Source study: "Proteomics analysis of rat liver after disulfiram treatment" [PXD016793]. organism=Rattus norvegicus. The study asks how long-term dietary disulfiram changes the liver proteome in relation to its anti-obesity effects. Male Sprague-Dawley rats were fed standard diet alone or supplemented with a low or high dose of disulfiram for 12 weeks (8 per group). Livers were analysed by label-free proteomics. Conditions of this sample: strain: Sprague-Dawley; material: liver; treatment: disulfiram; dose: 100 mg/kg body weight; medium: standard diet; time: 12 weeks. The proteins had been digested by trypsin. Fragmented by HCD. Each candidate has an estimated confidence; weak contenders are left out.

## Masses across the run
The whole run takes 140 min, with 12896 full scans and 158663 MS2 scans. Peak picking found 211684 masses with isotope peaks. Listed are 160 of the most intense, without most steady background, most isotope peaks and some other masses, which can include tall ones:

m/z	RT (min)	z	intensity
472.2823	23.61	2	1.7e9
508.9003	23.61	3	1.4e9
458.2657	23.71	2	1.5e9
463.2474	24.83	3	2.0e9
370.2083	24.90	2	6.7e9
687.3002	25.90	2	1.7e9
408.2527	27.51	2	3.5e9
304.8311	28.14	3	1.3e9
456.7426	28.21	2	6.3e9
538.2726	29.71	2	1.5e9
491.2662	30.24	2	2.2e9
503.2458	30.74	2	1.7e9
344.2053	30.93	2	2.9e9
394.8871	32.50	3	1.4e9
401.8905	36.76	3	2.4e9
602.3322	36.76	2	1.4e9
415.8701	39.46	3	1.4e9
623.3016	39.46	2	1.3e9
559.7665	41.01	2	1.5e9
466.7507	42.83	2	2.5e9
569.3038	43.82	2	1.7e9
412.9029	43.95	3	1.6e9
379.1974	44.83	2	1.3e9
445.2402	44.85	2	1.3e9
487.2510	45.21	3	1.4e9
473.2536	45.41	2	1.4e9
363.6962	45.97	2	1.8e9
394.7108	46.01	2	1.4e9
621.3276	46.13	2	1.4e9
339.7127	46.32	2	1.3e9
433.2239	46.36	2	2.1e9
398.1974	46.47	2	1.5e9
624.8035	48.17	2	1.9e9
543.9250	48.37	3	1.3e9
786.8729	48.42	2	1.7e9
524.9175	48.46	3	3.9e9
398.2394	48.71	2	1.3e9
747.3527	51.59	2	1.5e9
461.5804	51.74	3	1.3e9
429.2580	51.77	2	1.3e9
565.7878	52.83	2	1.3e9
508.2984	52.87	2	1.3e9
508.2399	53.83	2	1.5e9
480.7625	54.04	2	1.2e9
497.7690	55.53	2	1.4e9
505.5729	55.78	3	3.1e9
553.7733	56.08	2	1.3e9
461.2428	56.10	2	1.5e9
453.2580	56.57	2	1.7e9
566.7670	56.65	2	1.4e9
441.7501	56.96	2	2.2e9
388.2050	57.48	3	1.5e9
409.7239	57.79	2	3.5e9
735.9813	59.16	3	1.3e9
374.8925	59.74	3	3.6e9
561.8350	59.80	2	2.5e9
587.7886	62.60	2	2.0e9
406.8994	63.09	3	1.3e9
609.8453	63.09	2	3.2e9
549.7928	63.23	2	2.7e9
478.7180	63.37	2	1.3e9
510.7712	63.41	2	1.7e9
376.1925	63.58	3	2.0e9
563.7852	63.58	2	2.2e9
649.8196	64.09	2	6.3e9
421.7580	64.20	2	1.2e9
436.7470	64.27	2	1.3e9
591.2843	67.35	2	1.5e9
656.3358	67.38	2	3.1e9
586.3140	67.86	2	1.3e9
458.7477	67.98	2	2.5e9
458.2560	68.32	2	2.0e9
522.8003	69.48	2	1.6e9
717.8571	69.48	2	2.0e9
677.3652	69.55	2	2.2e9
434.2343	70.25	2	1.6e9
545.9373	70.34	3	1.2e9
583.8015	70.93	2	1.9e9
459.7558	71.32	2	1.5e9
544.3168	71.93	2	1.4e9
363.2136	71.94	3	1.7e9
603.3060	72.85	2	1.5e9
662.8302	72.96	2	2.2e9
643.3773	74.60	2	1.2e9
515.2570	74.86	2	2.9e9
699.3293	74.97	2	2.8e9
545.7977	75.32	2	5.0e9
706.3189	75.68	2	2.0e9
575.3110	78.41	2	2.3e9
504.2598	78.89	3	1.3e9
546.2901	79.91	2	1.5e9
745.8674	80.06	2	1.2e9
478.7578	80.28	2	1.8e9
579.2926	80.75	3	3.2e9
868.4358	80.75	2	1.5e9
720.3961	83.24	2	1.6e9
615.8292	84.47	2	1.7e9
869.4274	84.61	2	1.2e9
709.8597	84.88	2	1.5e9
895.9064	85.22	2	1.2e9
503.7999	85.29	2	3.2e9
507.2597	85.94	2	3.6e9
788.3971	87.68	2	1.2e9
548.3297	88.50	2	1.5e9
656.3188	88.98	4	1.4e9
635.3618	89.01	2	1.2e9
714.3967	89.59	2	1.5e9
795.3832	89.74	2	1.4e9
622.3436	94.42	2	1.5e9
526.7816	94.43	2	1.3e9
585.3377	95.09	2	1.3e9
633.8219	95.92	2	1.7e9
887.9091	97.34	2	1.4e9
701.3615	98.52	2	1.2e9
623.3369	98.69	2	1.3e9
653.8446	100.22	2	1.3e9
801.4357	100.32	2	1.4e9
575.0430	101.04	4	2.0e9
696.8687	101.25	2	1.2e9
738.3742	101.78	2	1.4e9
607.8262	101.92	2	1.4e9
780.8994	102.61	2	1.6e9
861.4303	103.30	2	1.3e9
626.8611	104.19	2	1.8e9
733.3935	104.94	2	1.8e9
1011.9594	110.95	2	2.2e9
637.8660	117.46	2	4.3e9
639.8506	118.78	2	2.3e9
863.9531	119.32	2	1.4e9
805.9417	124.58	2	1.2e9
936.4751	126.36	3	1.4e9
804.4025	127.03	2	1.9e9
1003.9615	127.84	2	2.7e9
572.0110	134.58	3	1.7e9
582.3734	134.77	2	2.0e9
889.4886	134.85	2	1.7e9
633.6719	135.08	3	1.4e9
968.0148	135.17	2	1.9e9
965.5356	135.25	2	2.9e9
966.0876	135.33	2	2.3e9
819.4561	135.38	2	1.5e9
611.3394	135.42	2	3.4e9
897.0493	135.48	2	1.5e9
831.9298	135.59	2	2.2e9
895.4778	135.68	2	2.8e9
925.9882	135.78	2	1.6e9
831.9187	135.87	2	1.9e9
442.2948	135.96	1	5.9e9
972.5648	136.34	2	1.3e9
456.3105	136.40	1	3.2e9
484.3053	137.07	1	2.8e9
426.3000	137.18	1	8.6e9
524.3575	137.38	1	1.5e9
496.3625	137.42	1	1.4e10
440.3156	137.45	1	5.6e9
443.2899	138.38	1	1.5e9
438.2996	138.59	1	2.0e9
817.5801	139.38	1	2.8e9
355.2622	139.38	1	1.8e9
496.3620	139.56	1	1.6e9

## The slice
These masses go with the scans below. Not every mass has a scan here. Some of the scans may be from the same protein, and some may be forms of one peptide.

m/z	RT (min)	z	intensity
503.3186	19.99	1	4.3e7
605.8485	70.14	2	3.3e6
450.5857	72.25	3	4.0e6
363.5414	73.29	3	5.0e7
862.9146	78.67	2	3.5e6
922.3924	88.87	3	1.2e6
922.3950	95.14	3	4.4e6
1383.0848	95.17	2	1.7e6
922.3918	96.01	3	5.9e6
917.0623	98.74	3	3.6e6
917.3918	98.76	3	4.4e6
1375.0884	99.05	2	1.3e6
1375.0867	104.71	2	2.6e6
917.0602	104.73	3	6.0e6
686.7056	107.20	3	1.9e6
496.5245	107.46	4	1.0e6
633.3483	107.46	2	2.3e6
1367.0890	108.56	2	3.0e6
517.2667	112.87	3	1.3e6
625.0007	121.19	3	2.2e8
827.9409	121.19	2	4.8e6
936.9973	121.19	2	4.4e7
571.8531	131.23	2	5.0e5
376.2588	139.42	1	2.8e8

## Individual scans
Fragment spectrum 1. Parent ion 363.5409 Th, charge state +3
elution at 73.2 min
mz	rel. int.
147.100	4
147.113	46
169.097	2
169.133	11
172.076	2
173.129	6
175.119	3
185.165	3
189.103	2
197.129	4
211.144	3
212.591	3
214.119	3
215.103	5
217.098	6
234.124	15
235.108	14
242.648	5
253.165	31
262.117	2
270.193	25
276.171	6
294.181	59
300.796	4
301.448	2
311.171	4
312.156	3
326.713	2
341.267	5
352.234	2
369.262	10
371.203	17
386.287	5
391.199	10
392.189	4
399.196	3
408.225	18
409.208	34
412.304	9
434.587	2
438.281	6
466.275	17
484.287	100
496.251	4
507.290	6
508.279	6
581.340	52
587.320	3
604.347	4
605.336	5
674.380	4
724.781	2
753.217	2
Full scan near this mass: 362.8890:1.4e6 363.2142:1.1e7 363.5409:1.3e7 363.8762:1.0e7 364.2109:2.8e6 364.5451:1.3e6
Candidates: no confident match
Some peaks fit a peptide that may have been co-isolated: LRVDPVNFK (3+, m/z 363.21): y1 147.113, b2 270.193, y2 294.181, b3 369.262, y3 408.225, b4 484.287, y4 507.290, b5 581.340, y5 604.347

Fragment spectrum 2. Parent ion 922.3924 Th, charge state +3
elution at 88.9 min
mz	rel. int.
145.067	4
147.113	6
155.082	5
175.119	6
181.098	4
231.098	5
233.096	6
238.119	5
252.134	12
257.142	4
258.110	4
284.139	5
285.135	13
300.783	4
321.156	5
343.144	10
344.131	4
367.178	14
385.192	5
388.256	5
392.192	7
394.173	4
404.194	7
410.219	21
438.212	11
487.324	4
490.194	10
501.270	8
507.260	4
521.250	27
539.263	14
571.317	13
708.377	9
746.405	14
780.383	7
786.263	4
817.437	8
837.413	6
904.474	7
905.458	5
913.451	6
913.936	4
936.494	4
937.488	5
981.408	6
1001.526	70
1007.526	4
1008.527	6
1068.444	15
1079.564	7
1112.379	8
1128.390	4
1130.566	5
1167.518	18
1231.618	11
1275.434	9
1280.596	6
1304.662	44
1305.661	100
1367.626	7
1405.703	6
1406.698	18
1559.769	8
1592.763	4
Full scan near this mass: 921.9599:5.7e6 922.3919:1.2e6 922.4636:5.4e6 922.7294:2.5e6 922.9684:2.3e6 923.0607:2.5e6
Candidates:
1) MTEQPM[Oxidation]M[Oxidation]C[Carbamidomethyl]AYC[Carbamidomethyl]VTEPSAGSDVAGIK (0.99)
Peak assignments:
y1: 147.113
y4: 388.256
y5: 487.324
y8: 746.405
y9: 817.437
y10: 904.474
y11: 1001.526
y11²⁺: 501.270
y12: 1130.566
y13: 1231.618
b2: 233.096
b4: 490.194
b9: 1112.379
b3-H2O: 344.131
int. PM[Oxidation]M[Oxidation]C[Carbamidomethyl]AY: 786.263

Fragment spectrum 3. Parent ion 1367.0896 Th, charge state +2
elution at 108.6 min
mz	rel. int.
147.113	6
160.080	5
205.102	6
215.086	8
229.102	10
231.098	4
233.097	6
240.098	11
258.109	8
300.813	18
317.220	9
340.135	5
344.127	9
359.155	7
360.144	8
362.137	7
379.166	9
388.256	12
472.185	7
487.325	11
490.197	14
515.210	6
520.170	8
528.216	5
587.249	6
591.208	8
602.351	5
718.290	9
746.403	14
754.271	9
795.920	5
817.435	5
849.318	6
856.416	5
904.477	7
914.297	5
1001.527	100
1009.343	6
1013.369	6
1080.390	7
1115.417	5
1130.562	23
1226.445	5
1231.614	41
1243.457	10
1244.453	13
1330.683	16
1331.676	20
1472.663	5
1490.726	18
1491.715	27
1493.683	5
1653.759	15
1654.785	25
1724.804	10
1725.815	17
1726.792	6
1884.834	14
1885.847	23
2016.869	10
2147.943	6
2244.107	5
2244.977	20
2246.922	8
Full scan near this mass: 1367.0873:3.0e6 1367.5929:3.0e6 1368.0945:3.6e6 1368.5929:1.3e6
Relative to scan 2, this peptide measures about 31.99 Da lighter. Shared peaks include scan 2's y4, y5, y8, y9, y10, y11, y12 and y13. Moved by the same mass: that scan's b9 to 1080.390.
Candidates:
1) MTEQPMMC[Carbamidomethyl]AYC[Carbamidomethyl]VTEPSAGSDVAGIK (0.99)
Peak assignments:
y1: 147.113
y3: 317.220
y4: 388.256
y5: 487.325
y6: 602.351
y8: 746.403
y9: 817.435
y10: 904.477
y11: 1001.527
y12: 1130.562
y13: 1231.614
y14: 1330.683
y15: 1490.726
y16: 1653.759
y17: 1724.804
y18: 1884.834
b2: 233.097
b3: 362.137
b4: 490.197
b5: 587.249
b6: 718.290
b7: 849.318
b8: 1009.343
b9: 1080.390
b10: 1243.457
b2-H2O: 215.086
b3-H2O: 344.127
b4-H2O: 472.185
b10-NH3: 1226.445
a2: 205.102
int. PM: 229.102
int. TE: 231.098
int. EQ-H2O: 240.098
int. EQ: 258.109
int. TEQ: 359.155
int. PSAGSD: 515.210
int. PMMC[Carbamidomethyl]: 520.170
int. PMMC[Carbamidomethyl]A: 591.208
int. PMMC[Carbamidomethyl]AY: 754.271
b10 M+1: 1244.453
y14 M+1: 1331.676
y17 M+1: 1725.815
y18 M+1: 1885.847

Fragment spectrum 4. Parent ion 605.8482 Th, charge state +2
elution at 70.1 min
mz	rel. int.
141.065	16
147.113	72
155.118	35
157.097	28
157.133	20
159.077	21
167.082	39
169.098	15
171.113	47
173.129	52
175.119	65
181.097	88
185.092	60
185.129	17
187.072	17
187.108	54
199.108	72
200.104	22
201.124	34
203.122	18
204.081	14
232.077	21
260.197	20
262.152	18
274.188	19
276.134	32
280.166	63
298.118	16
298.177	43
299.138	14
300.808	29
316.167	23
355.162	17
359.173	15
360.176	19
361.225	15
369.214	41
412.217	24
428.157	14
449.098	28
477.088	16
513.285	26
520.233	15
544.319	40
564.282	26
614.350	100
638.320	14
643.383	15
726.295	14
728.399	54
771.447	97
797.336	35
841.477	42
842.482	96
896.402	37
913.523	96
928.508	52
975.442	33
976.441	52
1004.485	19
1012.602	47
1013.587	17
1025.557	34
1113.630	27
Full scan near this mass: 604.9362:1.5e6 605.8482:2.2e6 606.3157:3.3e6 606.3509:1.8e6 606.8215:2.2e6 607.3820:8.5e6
Candidates:
1) PTVAAGAVGLAQR (0.99)
Peak assignments:
y1: 175.119
y5: 544.319
y6: 643.383
y8: 771.447
y9: 842.482
y10: 913.523
y12: 1113.630
b2: 199.108
b3: 298.177
b4: 369.214
b2-H2O: 181.097
b3-H2O: 280.166
a2: 171.113
int. AAG: 200.104

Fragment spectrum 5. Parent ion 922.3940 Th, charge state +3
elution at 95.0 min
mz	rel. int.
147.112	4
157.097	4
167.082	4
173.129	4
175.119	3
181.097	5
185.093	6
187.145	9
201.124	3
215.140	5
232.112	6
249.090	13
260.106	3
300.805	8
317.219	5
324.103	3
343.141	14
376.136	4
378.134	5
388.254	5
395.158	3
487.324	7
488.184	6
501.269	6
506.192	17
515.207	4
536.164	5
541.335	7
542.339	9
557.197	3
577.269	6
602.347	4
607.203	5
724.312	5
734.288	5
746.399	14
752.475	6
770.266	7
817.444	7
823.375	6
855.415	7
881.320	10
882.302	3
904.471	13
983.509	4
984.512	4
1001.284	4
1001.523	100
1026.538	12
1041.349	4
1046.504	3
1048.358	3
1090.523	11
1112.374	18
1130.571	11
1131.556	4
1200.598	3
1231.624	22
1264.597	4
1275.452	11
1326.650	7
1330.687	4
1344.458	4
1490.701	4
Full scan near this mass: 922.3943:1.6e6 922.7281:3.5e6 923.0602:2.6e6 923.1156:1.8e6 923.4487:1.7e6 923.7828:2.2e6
The same precursor as scan 2, but 6 min later. A modification may sit on another residue here, which would move the fragments between the two sites. The peaks in common include that scan's y5, y8, y9, y10, y11, y11²⁺, y12 and y13.
Candidates:
1) M[Oxidation]TEQPMM[Oxidation]C[Carbamidomethyl]AYC[Carbamidomethyl]VTEPSAGSDVAGIK (0.90)
2) M[Oxidation]TEQPM[Oxidation]MC[Carbamidomethyl]AYC[Carbamidomethyl]VTEPSAGSDVAGIK (0.10)
Positional isomers that this scan does not fully resolve.
Peak assignments for the first candidate:
y1: 147.112
y3: 317.219
y4: 388.254
y5: 487.324
y6: 602.347
y8: 746.399
y9: 817.444
y10: 904.471
y11: 1001.523
y11²⁺: 501.269
y12: 1130.571
y13: 1231.624
y14: 1330.687
y15: 1490.701
b2: 249.090
b3: 378.134
b4: 506.192
b6: 734.288
b7: 881.320
b8: 1041.349
b9: 1112.374
b10: 1275.452
y11-H2O: 983.509
y11-NH3: 984.512
b2-CH4SO: 185.093
b4-H2O: 488.184
int. VT-CO: 173.129
int. VT: 201.124
int. C[Carbamidomethyl]V-CO: 232.112
int. C[Carbamidomethyl]V: 260.106
int. YC[Carbamidomethyl]: 324.103
int. PMM[Oxidation]: 376.136
int. PSAGSD: 515.207
int. PMM[Oxidation]C[Carbamidomethyl]: 536.164
int. PMM[Oxidation]C[Carbamidomethyl]A: 607.203
int. PMM[Oxidation]C[Carbamidomethyl]AY: 770.266

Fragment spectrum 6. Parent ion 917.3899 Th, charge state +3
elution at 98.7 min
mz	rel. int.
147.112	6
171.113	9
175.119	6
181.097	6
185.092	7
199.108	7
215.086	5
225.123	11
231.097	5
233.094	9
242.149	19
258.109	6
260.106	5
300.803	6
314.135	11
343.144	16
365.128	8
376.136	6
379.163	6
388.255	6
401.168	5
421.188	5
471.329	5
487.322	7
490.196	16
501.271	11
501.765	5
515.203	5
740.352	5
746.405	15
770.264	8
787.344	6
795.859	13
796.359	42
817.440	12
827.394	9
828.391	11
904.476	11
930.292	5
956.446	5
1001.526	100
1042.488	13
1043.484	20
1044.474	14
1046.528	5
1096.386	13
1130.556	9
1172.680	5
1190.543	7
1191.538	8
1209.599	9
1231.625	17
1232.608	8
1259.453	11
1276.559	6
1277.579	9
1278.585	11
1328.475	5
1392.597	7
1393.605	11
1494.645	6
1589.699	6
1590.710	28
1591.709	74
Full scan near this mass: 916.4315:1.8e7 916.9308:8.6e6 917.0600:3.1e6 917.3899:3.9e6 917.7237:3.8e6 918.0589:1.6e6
Candidates:
1) MTEQPM[Oxidation]MC[Carbamidomethyl]AYC[Carbamidomethyl]VTEPSAGSDVAGIK with an M+1 precursor (0.45)
2) MTEQPMM[Oxidation]C[Carbamidomethyl]AYC[Carbamidomethyl]VTEPSAGSDVAGIK with an M+1 precursor (0.45)
Positional isomers that this scan does not fully resolve.
Peak assignments for the first candidate:
y1: 147.112
y4: 388.255
y5: 487.322
y8: 746.405
y9: 817.440
y10: 904.476
y11: 1001.526
y11²⁺: 501.271
y12: 1130.556
y13: 1231.625
y16²⁺: 827.394
b2: 233.094
b4: 490.196
b9: 1096.386
b10: 1259.453
b2-H2O: 215.086
int. AGI: 242.149
int. EPS: 314.135
int. PM[Oxidation]M: 376.136
int. PM[Oxidation]MC[Carbamidomethyl]AY: 770.264

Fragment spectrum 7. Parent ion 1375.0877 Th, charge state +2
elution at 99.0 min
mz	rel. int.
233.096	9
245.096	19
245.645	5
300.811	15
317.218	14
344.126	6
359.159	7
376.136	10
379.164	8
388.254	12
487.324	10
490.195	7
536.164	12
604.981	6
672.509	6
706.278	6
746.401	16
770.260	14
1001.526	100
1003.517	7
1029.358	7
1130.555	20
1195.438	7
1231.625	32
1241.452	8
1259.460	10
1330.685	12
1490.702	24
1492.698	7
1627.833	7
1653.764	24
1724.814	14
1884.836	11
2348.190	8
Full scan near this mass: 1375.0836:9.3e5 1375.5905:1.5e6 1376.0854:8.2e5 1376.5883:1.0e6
Relative to scan 2, the neutral mass is about 15.99 Da lighter. Recurring here: that scan's b2, b4, y4, y5, y8, y11, y12 and y13.
Candidates:
1) MTEQPM[Oxidation]MC[Carbamidomethyl]AYC[Carbamidomethyl]VTEPSAGSDVAGIK (0.65)
2) MTEQPMM[Oxidation]C[Carbamidomethyl]AYC[Carbamidomethyl]VTEPSAGSDVAGIK (0.30)
Positional isomers that this scan does not fully resolve.
Peak assignments for the first candidate:
y3: 317.218
y4: 388.254
y5: 487.324
y8: 746.401
y11: 1001.526
y12: 1130.555
y13: 1231.625
y14: 1330.685
y15: 1490.702
y16: 1653.764
y17: 1724.814
y18: 1884.836
b2: 233.096
b4: 490.195
b10: 1259.460
b3-H2O: 344.126
b10-H2O: 1241.452
int. PM[Oxidation]: 245.096
int. TEQ: 359.159
int. PM[Oxidation]M: 376.136
int. PM[Oxidation]MC[Carbamidomethyl]: 536.164

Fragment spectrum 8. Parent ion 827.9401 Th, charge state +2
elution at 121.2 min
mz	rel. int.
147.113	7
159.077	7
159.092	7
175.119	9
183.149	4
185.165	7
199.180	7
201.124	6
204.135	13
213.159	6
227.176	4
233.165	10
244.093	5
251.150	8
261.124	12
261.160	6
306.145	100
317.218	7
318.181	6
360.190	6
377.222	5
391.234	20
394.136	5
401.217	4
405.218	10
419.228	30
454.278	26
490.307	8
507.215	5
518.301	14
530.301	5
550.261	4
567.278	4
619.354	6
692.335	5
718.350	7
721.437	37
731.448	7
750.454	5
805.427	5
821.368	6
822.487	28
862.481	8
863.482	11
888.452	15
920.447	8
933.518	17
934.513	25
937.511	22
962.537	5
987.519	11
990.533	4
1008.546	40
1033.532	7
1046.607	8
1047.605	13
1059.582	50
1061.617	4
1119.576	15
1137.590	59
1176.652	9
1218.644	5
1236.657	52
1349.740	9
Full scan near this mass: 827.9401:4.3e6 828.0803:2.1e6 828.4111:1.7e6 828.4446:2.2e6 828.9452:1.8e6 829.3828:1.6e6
Candidates:
1) TGFIVEADTPGIHIGK (0.99)
Peak assignments:
y1: 147.113
y2: 204.135
y3: 317.218
y4: 454.278
y7: 721.437
y8: 822.487
y9: 937.511
y10: 1008.546
y11: 1137.590
y12: 1236.657
y13: 1349.740
b2: 159.077
b3: 306.145
b4: 419.228
b5: 518.301
y10-H2O: 990.533
y11-H2O: 1119.576
y12-H2O: 1218.644
b4-H2O: 401.217
a4: 391.234
int. IV-CO: 185.165
int. IV: 213.159
int. FI-CO: 233.165
int. IH: 251.150
int. FI: 261.160
int. GFI: 318.181

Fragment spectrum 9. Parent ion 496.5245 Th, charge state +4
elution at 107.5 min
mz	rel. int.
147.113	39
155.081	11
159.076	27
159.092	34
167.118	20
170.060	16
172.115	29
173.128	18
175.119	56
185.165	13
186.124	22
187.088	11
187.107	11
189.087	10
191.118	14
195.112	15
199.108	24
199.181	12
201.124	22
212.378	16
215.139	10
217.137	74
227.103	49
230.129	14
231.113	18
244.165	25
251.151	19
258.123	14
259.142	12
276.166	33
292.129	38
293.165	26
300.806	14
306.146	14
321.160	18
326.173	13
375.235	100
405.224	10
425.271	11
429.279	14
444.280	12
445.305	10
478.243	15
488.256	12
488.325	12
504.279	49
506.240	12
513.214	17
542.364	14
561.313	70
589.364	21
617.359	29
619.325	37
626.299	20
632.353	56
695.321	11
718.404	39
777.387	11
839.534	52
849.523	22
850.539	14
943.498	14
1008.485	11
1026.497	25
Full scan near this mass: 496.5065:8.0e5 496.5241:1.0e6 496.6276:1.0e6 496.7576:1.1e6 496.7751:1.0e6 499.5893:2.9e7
Candidates: no confident match

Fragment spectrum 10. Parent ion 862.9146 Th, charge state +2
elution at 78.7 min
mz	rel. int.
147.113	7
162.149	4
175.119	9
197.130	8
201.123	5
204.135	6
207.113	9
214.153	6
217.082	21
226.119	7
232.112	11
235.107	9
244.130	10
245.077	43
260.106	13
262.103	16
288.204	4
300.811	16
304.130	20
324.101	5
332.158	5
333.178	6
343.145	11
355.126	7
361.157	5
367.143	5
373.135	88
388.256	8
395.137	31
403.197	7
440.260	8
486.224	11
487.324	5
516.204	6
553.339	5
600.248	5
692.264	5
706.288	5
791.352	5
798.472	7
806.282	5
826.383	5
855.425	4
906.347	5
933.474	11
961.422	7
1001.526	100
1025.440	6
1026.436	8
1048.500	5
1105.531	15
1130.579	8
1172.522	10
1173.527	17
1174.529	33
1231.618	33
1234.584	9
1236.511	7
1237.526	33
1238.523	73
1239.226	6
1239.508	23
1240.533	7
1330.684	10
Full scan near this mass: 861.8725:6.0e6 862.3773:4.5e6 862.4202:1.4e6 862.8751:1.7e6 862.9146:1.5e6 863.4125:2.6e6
Against scan 3, this peptide measures about 1008.35 Da lighter. Shared peaks include scan 3's y1, y4, y5, y11, y12, y13 and y14. Moved by the same mass: that scan's b10 to 235.107 (b2 here).
Candidates:
1) AYC[Carbamidomethyl]VTEPSAGSDVAGIK (0.99)
Peak assignments:
y1: 147.113
y4: 388.256
y5: 487.324
y11: 1001.526
y12: 1130.579
y13: 1231.618
y14: 1330.684
b2: 235.107
b3: 395.137
b6-H2O: 706.288
a2: 207.113
a3: 367.143

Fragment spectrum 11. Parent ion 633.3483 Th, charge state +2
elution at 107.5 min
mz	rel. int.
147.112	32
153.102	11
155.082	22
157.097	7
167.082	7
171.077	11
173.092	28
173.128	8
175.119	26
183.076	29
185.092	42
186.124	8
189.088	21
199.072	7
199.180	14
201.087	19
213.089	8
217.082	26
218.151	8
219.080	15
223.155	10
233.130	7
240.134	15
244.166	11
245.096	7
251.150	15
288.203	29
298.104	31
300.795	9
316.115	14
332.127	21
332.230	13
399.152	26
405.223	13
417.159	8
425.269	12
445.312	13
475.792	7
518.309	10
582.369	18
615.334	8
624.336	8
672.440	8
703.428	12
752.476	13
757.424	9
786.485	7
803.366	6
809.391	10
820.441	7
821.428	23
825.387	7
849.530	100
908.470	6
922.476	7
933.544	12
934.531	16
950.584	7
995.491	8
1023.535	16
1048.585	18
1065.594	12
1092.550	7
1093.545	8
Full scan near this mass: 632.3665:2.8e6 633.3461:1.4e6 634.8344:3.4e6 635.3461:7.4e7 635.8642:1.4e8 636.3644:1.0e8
Candidates:
1) EADTPGIHIGKK (0.99)
Peak assignments:
y1: 147.112
y3: 332.230
y4: 445.312
y5: 582.369
y7: 752.476
y8: 849.530
y8²⁺: 425.269
y9: 950.584
y9²⁺: 475.792
y10: 1065.594
b2: 201.087
b3: 316.115
b4: 417.159
y9-NH3: 933.544
y10-NH3: 1048.585
b2-H2O: 183.076
b3-H2O: 298.104
b4-H2O: 399.152
b8-H2O: 803.366
a2: 173.092
precursor-H2O²⁺: 624.336
int. PG: 155.082
int. GK: 186.124
int. DT-CO: 189.088
int. DT-H2O: 199.072
int. DT: 217.082
int. IH-CO: 223.155
int. IH: 251.150
int. PGIH: 405.223
int. PGIHI: 518.309

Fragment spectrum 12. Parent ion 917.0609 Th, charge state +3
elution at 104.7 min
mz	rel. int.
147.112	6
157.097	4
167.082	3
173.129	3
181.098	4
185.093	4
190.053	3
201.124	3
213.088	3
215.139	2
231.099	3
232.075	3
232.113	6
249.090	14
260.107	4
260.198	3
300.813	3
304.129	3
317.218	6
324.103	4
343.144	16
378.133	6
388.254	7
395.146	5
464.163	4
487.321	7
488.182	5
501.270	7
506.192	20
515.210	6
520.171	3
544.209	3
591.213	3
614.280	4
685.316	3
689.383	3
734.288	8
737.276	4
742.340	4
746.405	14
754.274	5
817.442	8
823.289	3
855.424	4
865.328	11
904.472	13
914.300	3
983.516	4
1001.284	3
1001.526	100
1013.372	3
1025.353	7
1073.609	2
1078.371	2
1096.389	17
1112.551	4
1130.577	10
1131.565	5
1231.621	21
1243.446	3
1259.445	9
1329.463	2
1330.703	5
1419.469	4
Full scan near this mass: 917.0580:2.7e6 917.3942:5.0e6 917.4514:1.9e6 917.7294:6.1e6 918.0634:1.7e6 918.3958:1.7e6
Compared with scan 2, the neutral mass is about 15.99 Da lighter. Recurring here: that scan's y5, y8, y9, y10, y11, y11²⁺, y12 and y13. Moved by the same mass: scan 2's b9 to 1096.389.
Candidates:
1) M[Oxidation]TEQPMMC[Carbamidomethyl]AYC[Carbamidomethyl]VTEPSAGSDVAGIK (0.99)
Peak assignments:
y1: 147.112
y2: 260.198
y3: 317.218
y4: 388.254
y5: 487.321
y7: 689.383
y8: 746.405
y9: 817.442
y10: 904.472
y11: 1001.526
y11²⁺: 501.270
y12: 1130.577
y13: 1231.621
y14: 1330.703
b2: 249.090
b3: 378.133
b4: 506.192
b6: 734.288
b7: 865.328
b8: 1025.353
b9: 1096.389
b10: 1259.445
b11: 1419.469
y11-H2O: 983.516
y12-H2O: 1112.551
b2-CH4SO: 185.093
b4-H2O: 488.182
b9-H2O: 1078.371
int. VT-CO: 173.129
int. VT: 201.124
int. TE-H2O: 213.088
int. TE: 231.099
int. C[Carbamidomethyl]A: 232.075
int. C[Carbamidomethyl]V-CO: 232.113
int. C[Carbamidomethyl]V: 260.107
int. YC[Carbamidomethyl]: 324.103
int. PSAGSD: 515.210
int. PMMC[Carbamidomethyl]: 520.171
int. PMMC[Carbamidomethyl]A: 591.213
int. PMMC[Carbamidomethyl]AY: 754.274

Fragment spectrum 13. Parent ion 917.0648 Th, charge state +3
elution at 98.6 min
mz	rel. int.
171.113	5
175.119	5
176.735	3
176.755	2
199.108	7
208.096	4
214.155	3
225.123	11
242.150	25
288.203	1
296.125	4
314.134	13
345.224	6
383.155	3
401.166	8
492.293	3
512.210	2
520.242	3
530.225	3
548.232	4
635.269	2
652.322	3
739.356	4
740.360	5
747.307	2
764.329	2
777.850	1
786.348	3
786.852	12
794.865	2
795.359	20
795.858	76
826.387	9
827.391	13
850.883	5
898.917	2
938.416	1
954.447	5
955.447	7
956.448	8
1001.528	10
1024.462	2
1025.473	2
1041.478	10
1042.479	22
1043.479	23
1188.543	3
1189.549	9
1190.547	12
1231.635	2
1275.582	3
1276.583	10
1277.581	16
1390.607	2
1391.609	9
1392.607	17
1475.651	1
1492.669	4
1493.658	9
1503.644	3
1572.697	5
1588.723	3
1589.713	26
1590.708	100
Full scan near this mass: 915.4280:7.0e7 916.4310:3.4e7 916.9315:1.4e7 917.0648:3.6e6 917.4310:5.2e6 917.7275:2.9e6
Candidates:
1) MTEQPM[Oxidation]MC[Carbamidomethyl]AYC[Carbamidomethyl]VTEPSAGSDVAGIK (0.15)
2) MTEQPMM[Oxidation]C[Carbamidomethyl]AYC[Carbamidomethyl]VTEPSAGSDVAGIK (0.10)
3) M[Oxidation]TEQPMMC[Carbamidomethyl]AYC[Carbamidomethyl]VTEPSAGSDVAGIK (0.10)
Positional isomers that this scan does not fully resolve.
Peak assignments for the first candidate:
y11: 1001.528
y13: 1231.635
y16²⁺: 827.391

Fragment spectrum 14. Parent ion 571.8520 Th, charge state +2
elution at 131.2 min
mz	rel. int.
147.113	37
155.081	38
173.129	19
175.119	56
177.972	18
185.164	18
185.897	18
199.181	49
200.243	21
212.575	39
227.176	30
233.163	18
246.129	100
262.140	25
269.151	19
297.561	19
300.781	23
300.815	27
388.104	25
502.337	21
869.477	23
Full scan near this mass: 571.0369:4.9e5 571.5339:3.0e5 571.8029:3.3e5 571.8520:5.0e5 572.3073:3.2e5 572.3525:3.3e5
Candidates: unknown

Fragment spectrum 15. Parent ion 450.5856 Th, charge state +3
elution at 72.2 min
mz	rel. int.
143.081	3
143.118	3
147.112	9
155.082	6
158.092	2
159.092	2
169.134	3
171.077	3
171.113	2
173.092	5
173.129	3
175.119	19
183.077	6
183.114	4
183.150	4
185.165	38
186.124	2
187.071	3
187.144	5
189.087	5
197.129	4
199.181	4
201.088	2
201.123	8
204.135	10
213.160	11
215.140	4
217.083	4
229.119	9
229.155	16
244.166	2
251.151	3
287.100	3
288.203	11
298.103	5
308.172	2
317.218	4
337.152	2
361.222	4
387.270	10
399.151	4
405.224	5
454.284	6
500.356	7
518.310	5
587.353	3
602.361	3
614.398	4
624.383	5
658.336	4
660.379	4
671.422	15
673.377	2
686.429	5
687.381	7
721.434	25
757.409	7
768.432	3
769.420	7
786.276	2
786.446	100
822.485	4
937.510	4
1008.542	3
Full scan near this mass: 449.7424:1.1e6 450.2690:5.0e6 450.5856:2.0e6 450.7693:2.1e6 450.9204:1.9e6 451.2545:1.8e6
Compared with scan 8, the neutral mass is about 305.13 Da lighter. Recurring here: that scan's y1, y2, y3, y4, y7, y8, y9 and y10.
Candidates:
1) IVEADTPGIHIGK (0.99)
Peak assignments:
y1: 147.112
y2: 204.135
y3: 317.218
y4: 454.284
y6: 624.383
y7: 721.434
y7²⁺: 361.222
y8: 822.485
y9: 937.510
y10: 1008.542
b2: 213.160
y2-H2O: 186.124
a2: 185.165
int. GIH: 308.172
int. PGIH: 405.224
int. PGIHI: 518.310

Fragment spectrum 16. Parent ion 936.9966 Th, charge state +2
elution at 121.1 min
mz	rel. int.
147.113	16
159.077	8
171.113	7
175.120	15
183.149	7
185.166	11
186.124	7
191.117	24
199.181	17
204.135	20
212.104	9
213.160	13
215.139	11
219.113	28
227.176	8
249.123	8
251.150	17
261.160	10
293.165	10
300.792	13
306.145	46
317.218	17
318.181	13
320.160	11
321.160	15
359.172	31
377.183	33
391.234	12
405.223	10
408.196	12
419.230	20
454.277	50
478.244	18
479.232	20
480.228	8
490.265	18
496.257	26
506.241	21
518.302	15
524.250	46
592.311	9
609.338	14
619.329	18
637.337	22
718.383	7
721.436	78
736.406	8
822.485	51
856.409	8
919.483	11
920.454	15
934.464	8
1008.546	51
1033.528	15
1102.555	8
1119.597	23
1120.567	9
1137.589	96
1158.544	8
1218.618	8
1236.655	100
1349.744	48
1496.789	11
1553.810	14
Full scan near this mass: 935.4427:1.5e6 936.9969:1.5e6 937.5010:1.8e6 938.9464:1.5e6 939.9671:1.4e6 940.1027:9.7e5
Relative to scan 8, the neutral mass is about 218.11 Da heavier. The two peak together, so the shorter may have broken off the longer in the ion source. Shared peaks include scan 8's y3, y4, y7, y8, y10, y11, y12 and y13. Moved by the same mass: that scan's b2 to 377.183 (b4 here), b3 to 524.250 (b5 here), b4 to 637.337 (b6 here), b5 to 736.406 (b7 here).
Candidates:
1) AFTGFIVEADTPGIHIGK (0.99)
Peak assignments:
y1: 147.113
y2: 204.135
y3: 317.218
y4: 454.277
y7: 721.436
y8: 822.485
y10: 1008.546
y11: 1137.589
y12: 1236.655
y13: 1349.744
b2: 219.113
b3: 320.160
b4: 377.183
b5: 524.250
b6: 637.337
b7: 736.406
y2-H2O: 186.124
y11-NH3: 1120.567
b4-H2O: 359.172
b5-H2O: 506.241
b6-H2O: 619.329
b7-H2O: 718.383
a2: 191.117
a5: 496.257
a6: 609.338
int. TG: 159.077
int. GI: 171.113
int. IV-CO: 185.166
int. IV: 213.160
int. FT: 249.123
int. IH: 251.150
int. FI: 261.160
int. FTG: 306.145
int. GFI: 318.181
int. PGIH: 405.223
int. TGFI: 419.230

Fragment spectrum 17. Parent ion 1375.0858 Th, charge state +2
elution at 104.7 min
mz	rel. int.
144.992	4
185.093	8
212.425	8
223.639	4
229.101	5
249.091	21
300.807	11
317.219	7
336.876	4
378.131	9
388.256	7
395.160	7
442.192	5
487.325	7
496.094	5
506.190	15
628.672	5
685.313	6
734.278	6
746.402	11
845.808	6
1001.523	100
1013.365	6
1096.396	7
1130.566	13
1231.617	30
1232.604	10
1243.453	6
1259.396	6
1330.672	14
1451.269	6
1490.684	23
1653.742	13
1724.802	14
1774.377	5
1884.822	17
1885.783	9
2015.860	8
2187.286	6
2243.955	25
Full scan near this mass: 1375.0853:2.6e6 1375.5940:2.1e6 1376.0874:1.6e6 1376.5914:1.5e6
Same neutral mass as scan 12, in a different charge state and at about the same time. Shared peaks include that scan's b9, y3, y4, y5, y8, y11, y12 and y13.
Candidates:
1) M[Oxidation]TEQPMMC[Carbamidomethyl]AYC[Carbamidomethyl]VTEPSAGSDVAGIK (0.99)
Peak assignments:
y3: 317.219
y4: 388.256
y5: 487.325
y8: 746.402
y11: 1001.523
y12: 1130.566
y13: 1231.617
y14: 1330.672
y17: 1724.802
y18: 1884.822
y19: 2015.860
y21: 2243.955
b2: 249.091
b3: 378.131
b4: 506.190
b6: 734.278
b9: 1096.396
b2-CH4SO: 185.093
b4-CH4SO: 442.192
int. PM: 229.101

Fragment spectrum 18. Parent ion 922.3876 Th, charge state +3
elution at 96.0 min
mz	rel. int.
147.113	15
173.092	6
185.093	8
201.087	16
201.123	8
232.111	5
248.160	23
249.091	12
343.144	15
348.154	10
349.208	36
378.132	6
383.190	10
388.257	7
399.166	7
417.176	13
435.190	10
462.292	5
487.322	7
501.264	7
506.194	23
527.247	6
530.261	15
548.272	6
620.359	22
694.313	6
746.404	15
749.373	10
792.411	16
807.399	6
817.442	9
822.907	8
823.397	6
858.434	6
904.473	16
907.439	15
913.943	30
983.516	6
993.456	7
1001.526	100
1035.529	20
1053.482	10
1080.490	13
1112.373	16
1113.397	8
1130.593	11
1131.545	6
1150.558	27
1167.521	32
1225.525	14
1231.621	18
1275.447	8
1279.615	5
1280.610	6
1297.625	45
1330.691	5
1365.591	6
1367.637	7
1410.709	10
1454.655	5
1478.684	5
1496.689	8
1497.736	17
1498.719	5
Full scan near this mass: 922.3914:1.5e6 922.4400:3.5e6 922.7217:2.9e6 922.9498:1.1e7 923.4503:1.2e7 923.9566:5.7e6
Same precursor as scan 2, but 7 min later. A modification may sit on another residue here, which would move the fragments between the two sites. Shared peaks include that scan's y4, y5, y8, y9, y10, y11, y11²⁺ and y13.
Candidates:
1) M[Oxidation]TEQPMM[Oxidation]C[Carbamidomethyl]AYC[Carbamidomethyl]VTEPSAGSDVAGIK (0.50)
2) M[Oxidation]TEQPM[Oxidation]MC[Carbamidomethyl]AYC[Carbamidomethyl]VTEPSAGSDVAGIK (0.50)
Positional isomers that this scan does not fully resolve.
Peak assignments for the first candidate:
y1: 147.113
y4: 388.257
y5: 487.322
y8: 746.404
y9: 817.442
y10: 904.473
y11: 1001.526
y11²⁺: 501.264
y13: 1231.621
y14: 1330.691
b2: 249.091
b3: 378.132
b4: 506.194
b9: 1112.373
b10: 1275.447
y11-H2O: 983.516
b2-CH4SO: 185.093
Further peaks fit a co-eluting peptide: EAFSLFDKDGDGTITTK (2+, m/z 922.95): b2 201.087, y2 248.160, b3 348.154, y3 349.208, b4 435.190, y4 462.292, b5 548.272, y6 620.359, y8 792.411, y9 907.439, y10 1035.529, b9 1053.482, y11 1150.558, y12 1297.625, y13 1410.709, b14 1496.689, y14 1497.736

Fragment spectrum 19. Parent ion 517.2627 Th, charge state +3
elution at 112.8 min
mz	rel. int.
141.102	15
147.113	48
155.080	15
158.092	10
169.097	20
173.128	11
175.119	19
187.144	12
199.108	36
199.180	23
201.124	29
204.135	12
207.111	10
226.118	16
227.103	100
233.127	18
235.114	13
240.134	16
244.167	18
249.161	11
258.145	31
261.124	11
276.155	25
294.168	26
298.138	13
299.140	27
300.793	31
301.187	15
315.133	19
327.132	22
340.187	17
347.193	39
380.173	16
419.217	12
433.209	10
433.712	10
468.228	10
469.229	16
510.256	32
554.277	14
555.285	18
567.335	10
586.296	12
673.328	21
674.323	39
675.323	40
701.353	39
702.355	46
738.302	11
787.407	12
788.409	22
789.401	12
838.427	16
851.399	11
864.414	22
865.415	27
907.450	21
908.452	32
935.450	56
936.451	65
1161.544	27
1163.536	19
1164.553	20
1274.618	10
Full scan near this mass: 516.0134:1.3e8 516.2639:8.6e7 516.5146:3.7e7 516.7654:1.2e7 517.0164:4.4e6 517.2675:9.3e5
Candidates: none found
Some peaks fit a peptide that may have been co-isolated: RHPYFYAPELLYYAEK (4+, m/z 515.76): y1 147.113, y2 276.155, b2 294.168, y3 347.193, y4 510.256, b5 701.353, b6 864.414, b7 935.450, b9 1161.544

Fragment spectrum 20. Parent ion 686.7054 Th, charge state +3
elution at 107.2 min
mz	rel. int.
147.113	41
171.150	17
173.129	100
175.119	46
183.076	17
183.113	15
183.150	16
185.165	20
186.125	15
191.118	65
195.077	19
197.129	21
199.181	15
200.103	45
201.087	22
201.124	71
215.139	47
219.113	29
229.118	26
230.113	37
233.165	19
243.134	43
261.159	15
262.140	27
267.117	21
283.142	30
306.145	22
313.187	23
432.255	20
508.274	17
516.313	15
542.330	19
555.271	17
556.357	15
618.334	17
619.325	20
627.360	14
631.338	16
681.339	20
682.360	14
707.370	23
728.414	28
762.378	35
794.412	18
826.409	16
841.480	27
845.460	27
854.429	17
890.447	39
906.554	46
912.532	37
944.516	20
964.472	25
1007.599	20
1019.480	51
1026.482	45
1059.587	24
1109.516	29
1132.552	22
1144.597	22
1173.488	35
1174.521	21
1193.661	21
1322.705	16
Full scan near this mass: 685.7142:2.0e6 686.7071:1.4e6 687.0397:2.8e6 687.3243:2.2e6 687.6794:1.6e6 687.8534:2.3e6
Candidates:
1) AFTGFIVEADTPGIH[Carbamidomethyl]IGKK (0.20)
2) AFTGFIVEADTPGIHIGK[Carbamidomethyl]K (0.15)
Positional isomers that this scan does not fully resolve.
Peak assignments for the first candidate:
y1: 147.113
y8: 906.554
y9: 1007.599
y11: 1193.661
y12: 1322.705
b2: 219.113
b6-H2O: 619.325
a2: 191.118

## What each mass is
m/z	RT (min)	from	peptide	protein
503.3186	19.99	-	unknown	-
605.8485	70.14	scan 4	PTVAAGAVGLAQR	Acadm
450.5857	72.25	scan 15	IVEADTPGIHIGK	Acadm
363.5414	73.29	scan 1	unknown	-
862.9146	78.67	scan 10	AYC[Carbamidomethyl]VTEPSAGSDVAGIK	Acadm
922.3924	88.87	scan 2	MTEQPM[Oxidation]M[Oxidation]C[Carbamidomethyl]AYC[Carbamidomethyl]VTEPSAGSDVAGIK	Acadm
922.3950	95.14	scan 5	M[Oxidation]TEQPMM[Oxidation]C[Carbamidomethyl]AYC[Carbamidomethyl]VTEPSAGSDVAGIK (site uncertain)	Acadm
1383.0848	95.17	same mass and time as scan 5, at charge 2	M[Oxidation]TEQPMM[Oxidation]C[Carbamidomethyl]AYC[Carbamidomethyl]VTEPSAGSDVAGIK (site uncertain)	Acadm
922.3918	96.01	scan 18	M[Oxidation]TEQPMM[Oxidation]C[Carbamidomethyl]AYC[Carbamidomethyl]VTEPSAGSDVAGIK (site uncertain)	Acadm
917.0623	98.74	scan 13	MTEQPM[Oxidation]MC[Carbamidomethyl]AYC[Carbamidomethyl]VTEPSAGSDVAGIK (only a guess)	Acadm, if the peptide is right
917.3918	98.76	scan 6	MTEQPM[Oxidation]MC[Carbamidomethyl]AYC[Carbamidomethyl]VTEPSAGSDVAGIK with an M+1 precursor (site uncertain)	Acadm
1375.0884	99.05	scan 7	MTEQPM[Oxidation]MC[Carbamidomethyl]AYC[Carbamidomethyl]VTEPSAGSDVAGIK (site uncertain)	Acadm
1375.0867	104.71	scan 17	M[Oxidation]TEQPMMC[Carbamidomethyl]AYC[Carbamidomethyl]VTEPSAGSDVAGIK	Acadm
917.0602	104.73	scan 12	M[Oxidation]TEQPMMC[Carbamidomethyl]AYC[Carbamidomethyl]VTEPSAGSDVAGIK	Acadm
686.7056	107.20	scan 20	AFTGFIVEADTPGIH[Carbamidomethyl]IGKK (only a guess)	Acadm, if the peptide is right
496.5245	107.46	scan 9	unknown	-
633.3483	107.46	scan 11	EADTPGIHIGKK	Acadm
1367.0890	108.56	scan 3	MTEQPMMC[Carbamidomethyl]AYC[Carbamidomethyl]VTEPSAGSDVAGIK	Acadm
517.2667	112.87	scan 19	unknown	-
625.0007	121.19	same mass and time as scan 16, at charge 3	AFTGFIVEADTPGIHIGK	Acadm
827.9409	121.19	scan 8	TGFIVEADTPGIHIGK	Acadm
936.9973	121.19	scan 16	AFTGFIVEADTPGIHIGK	Acadm
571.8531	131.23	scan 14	unknown	-
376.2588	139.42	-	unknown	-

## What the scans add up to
- Scans 2, 3, 4, 5, 6, 7, 8, 10, 11, 12, 15, 16, 17 and 18: 7 peptides of Medium-chain specific acyl-CoA dehydrogenase, mitochondrial (Acadm, P08503). These scans cover residues 149-173, 218-236 and 282-294 of its 421 residues. Scans 13 and 20 may belong here too.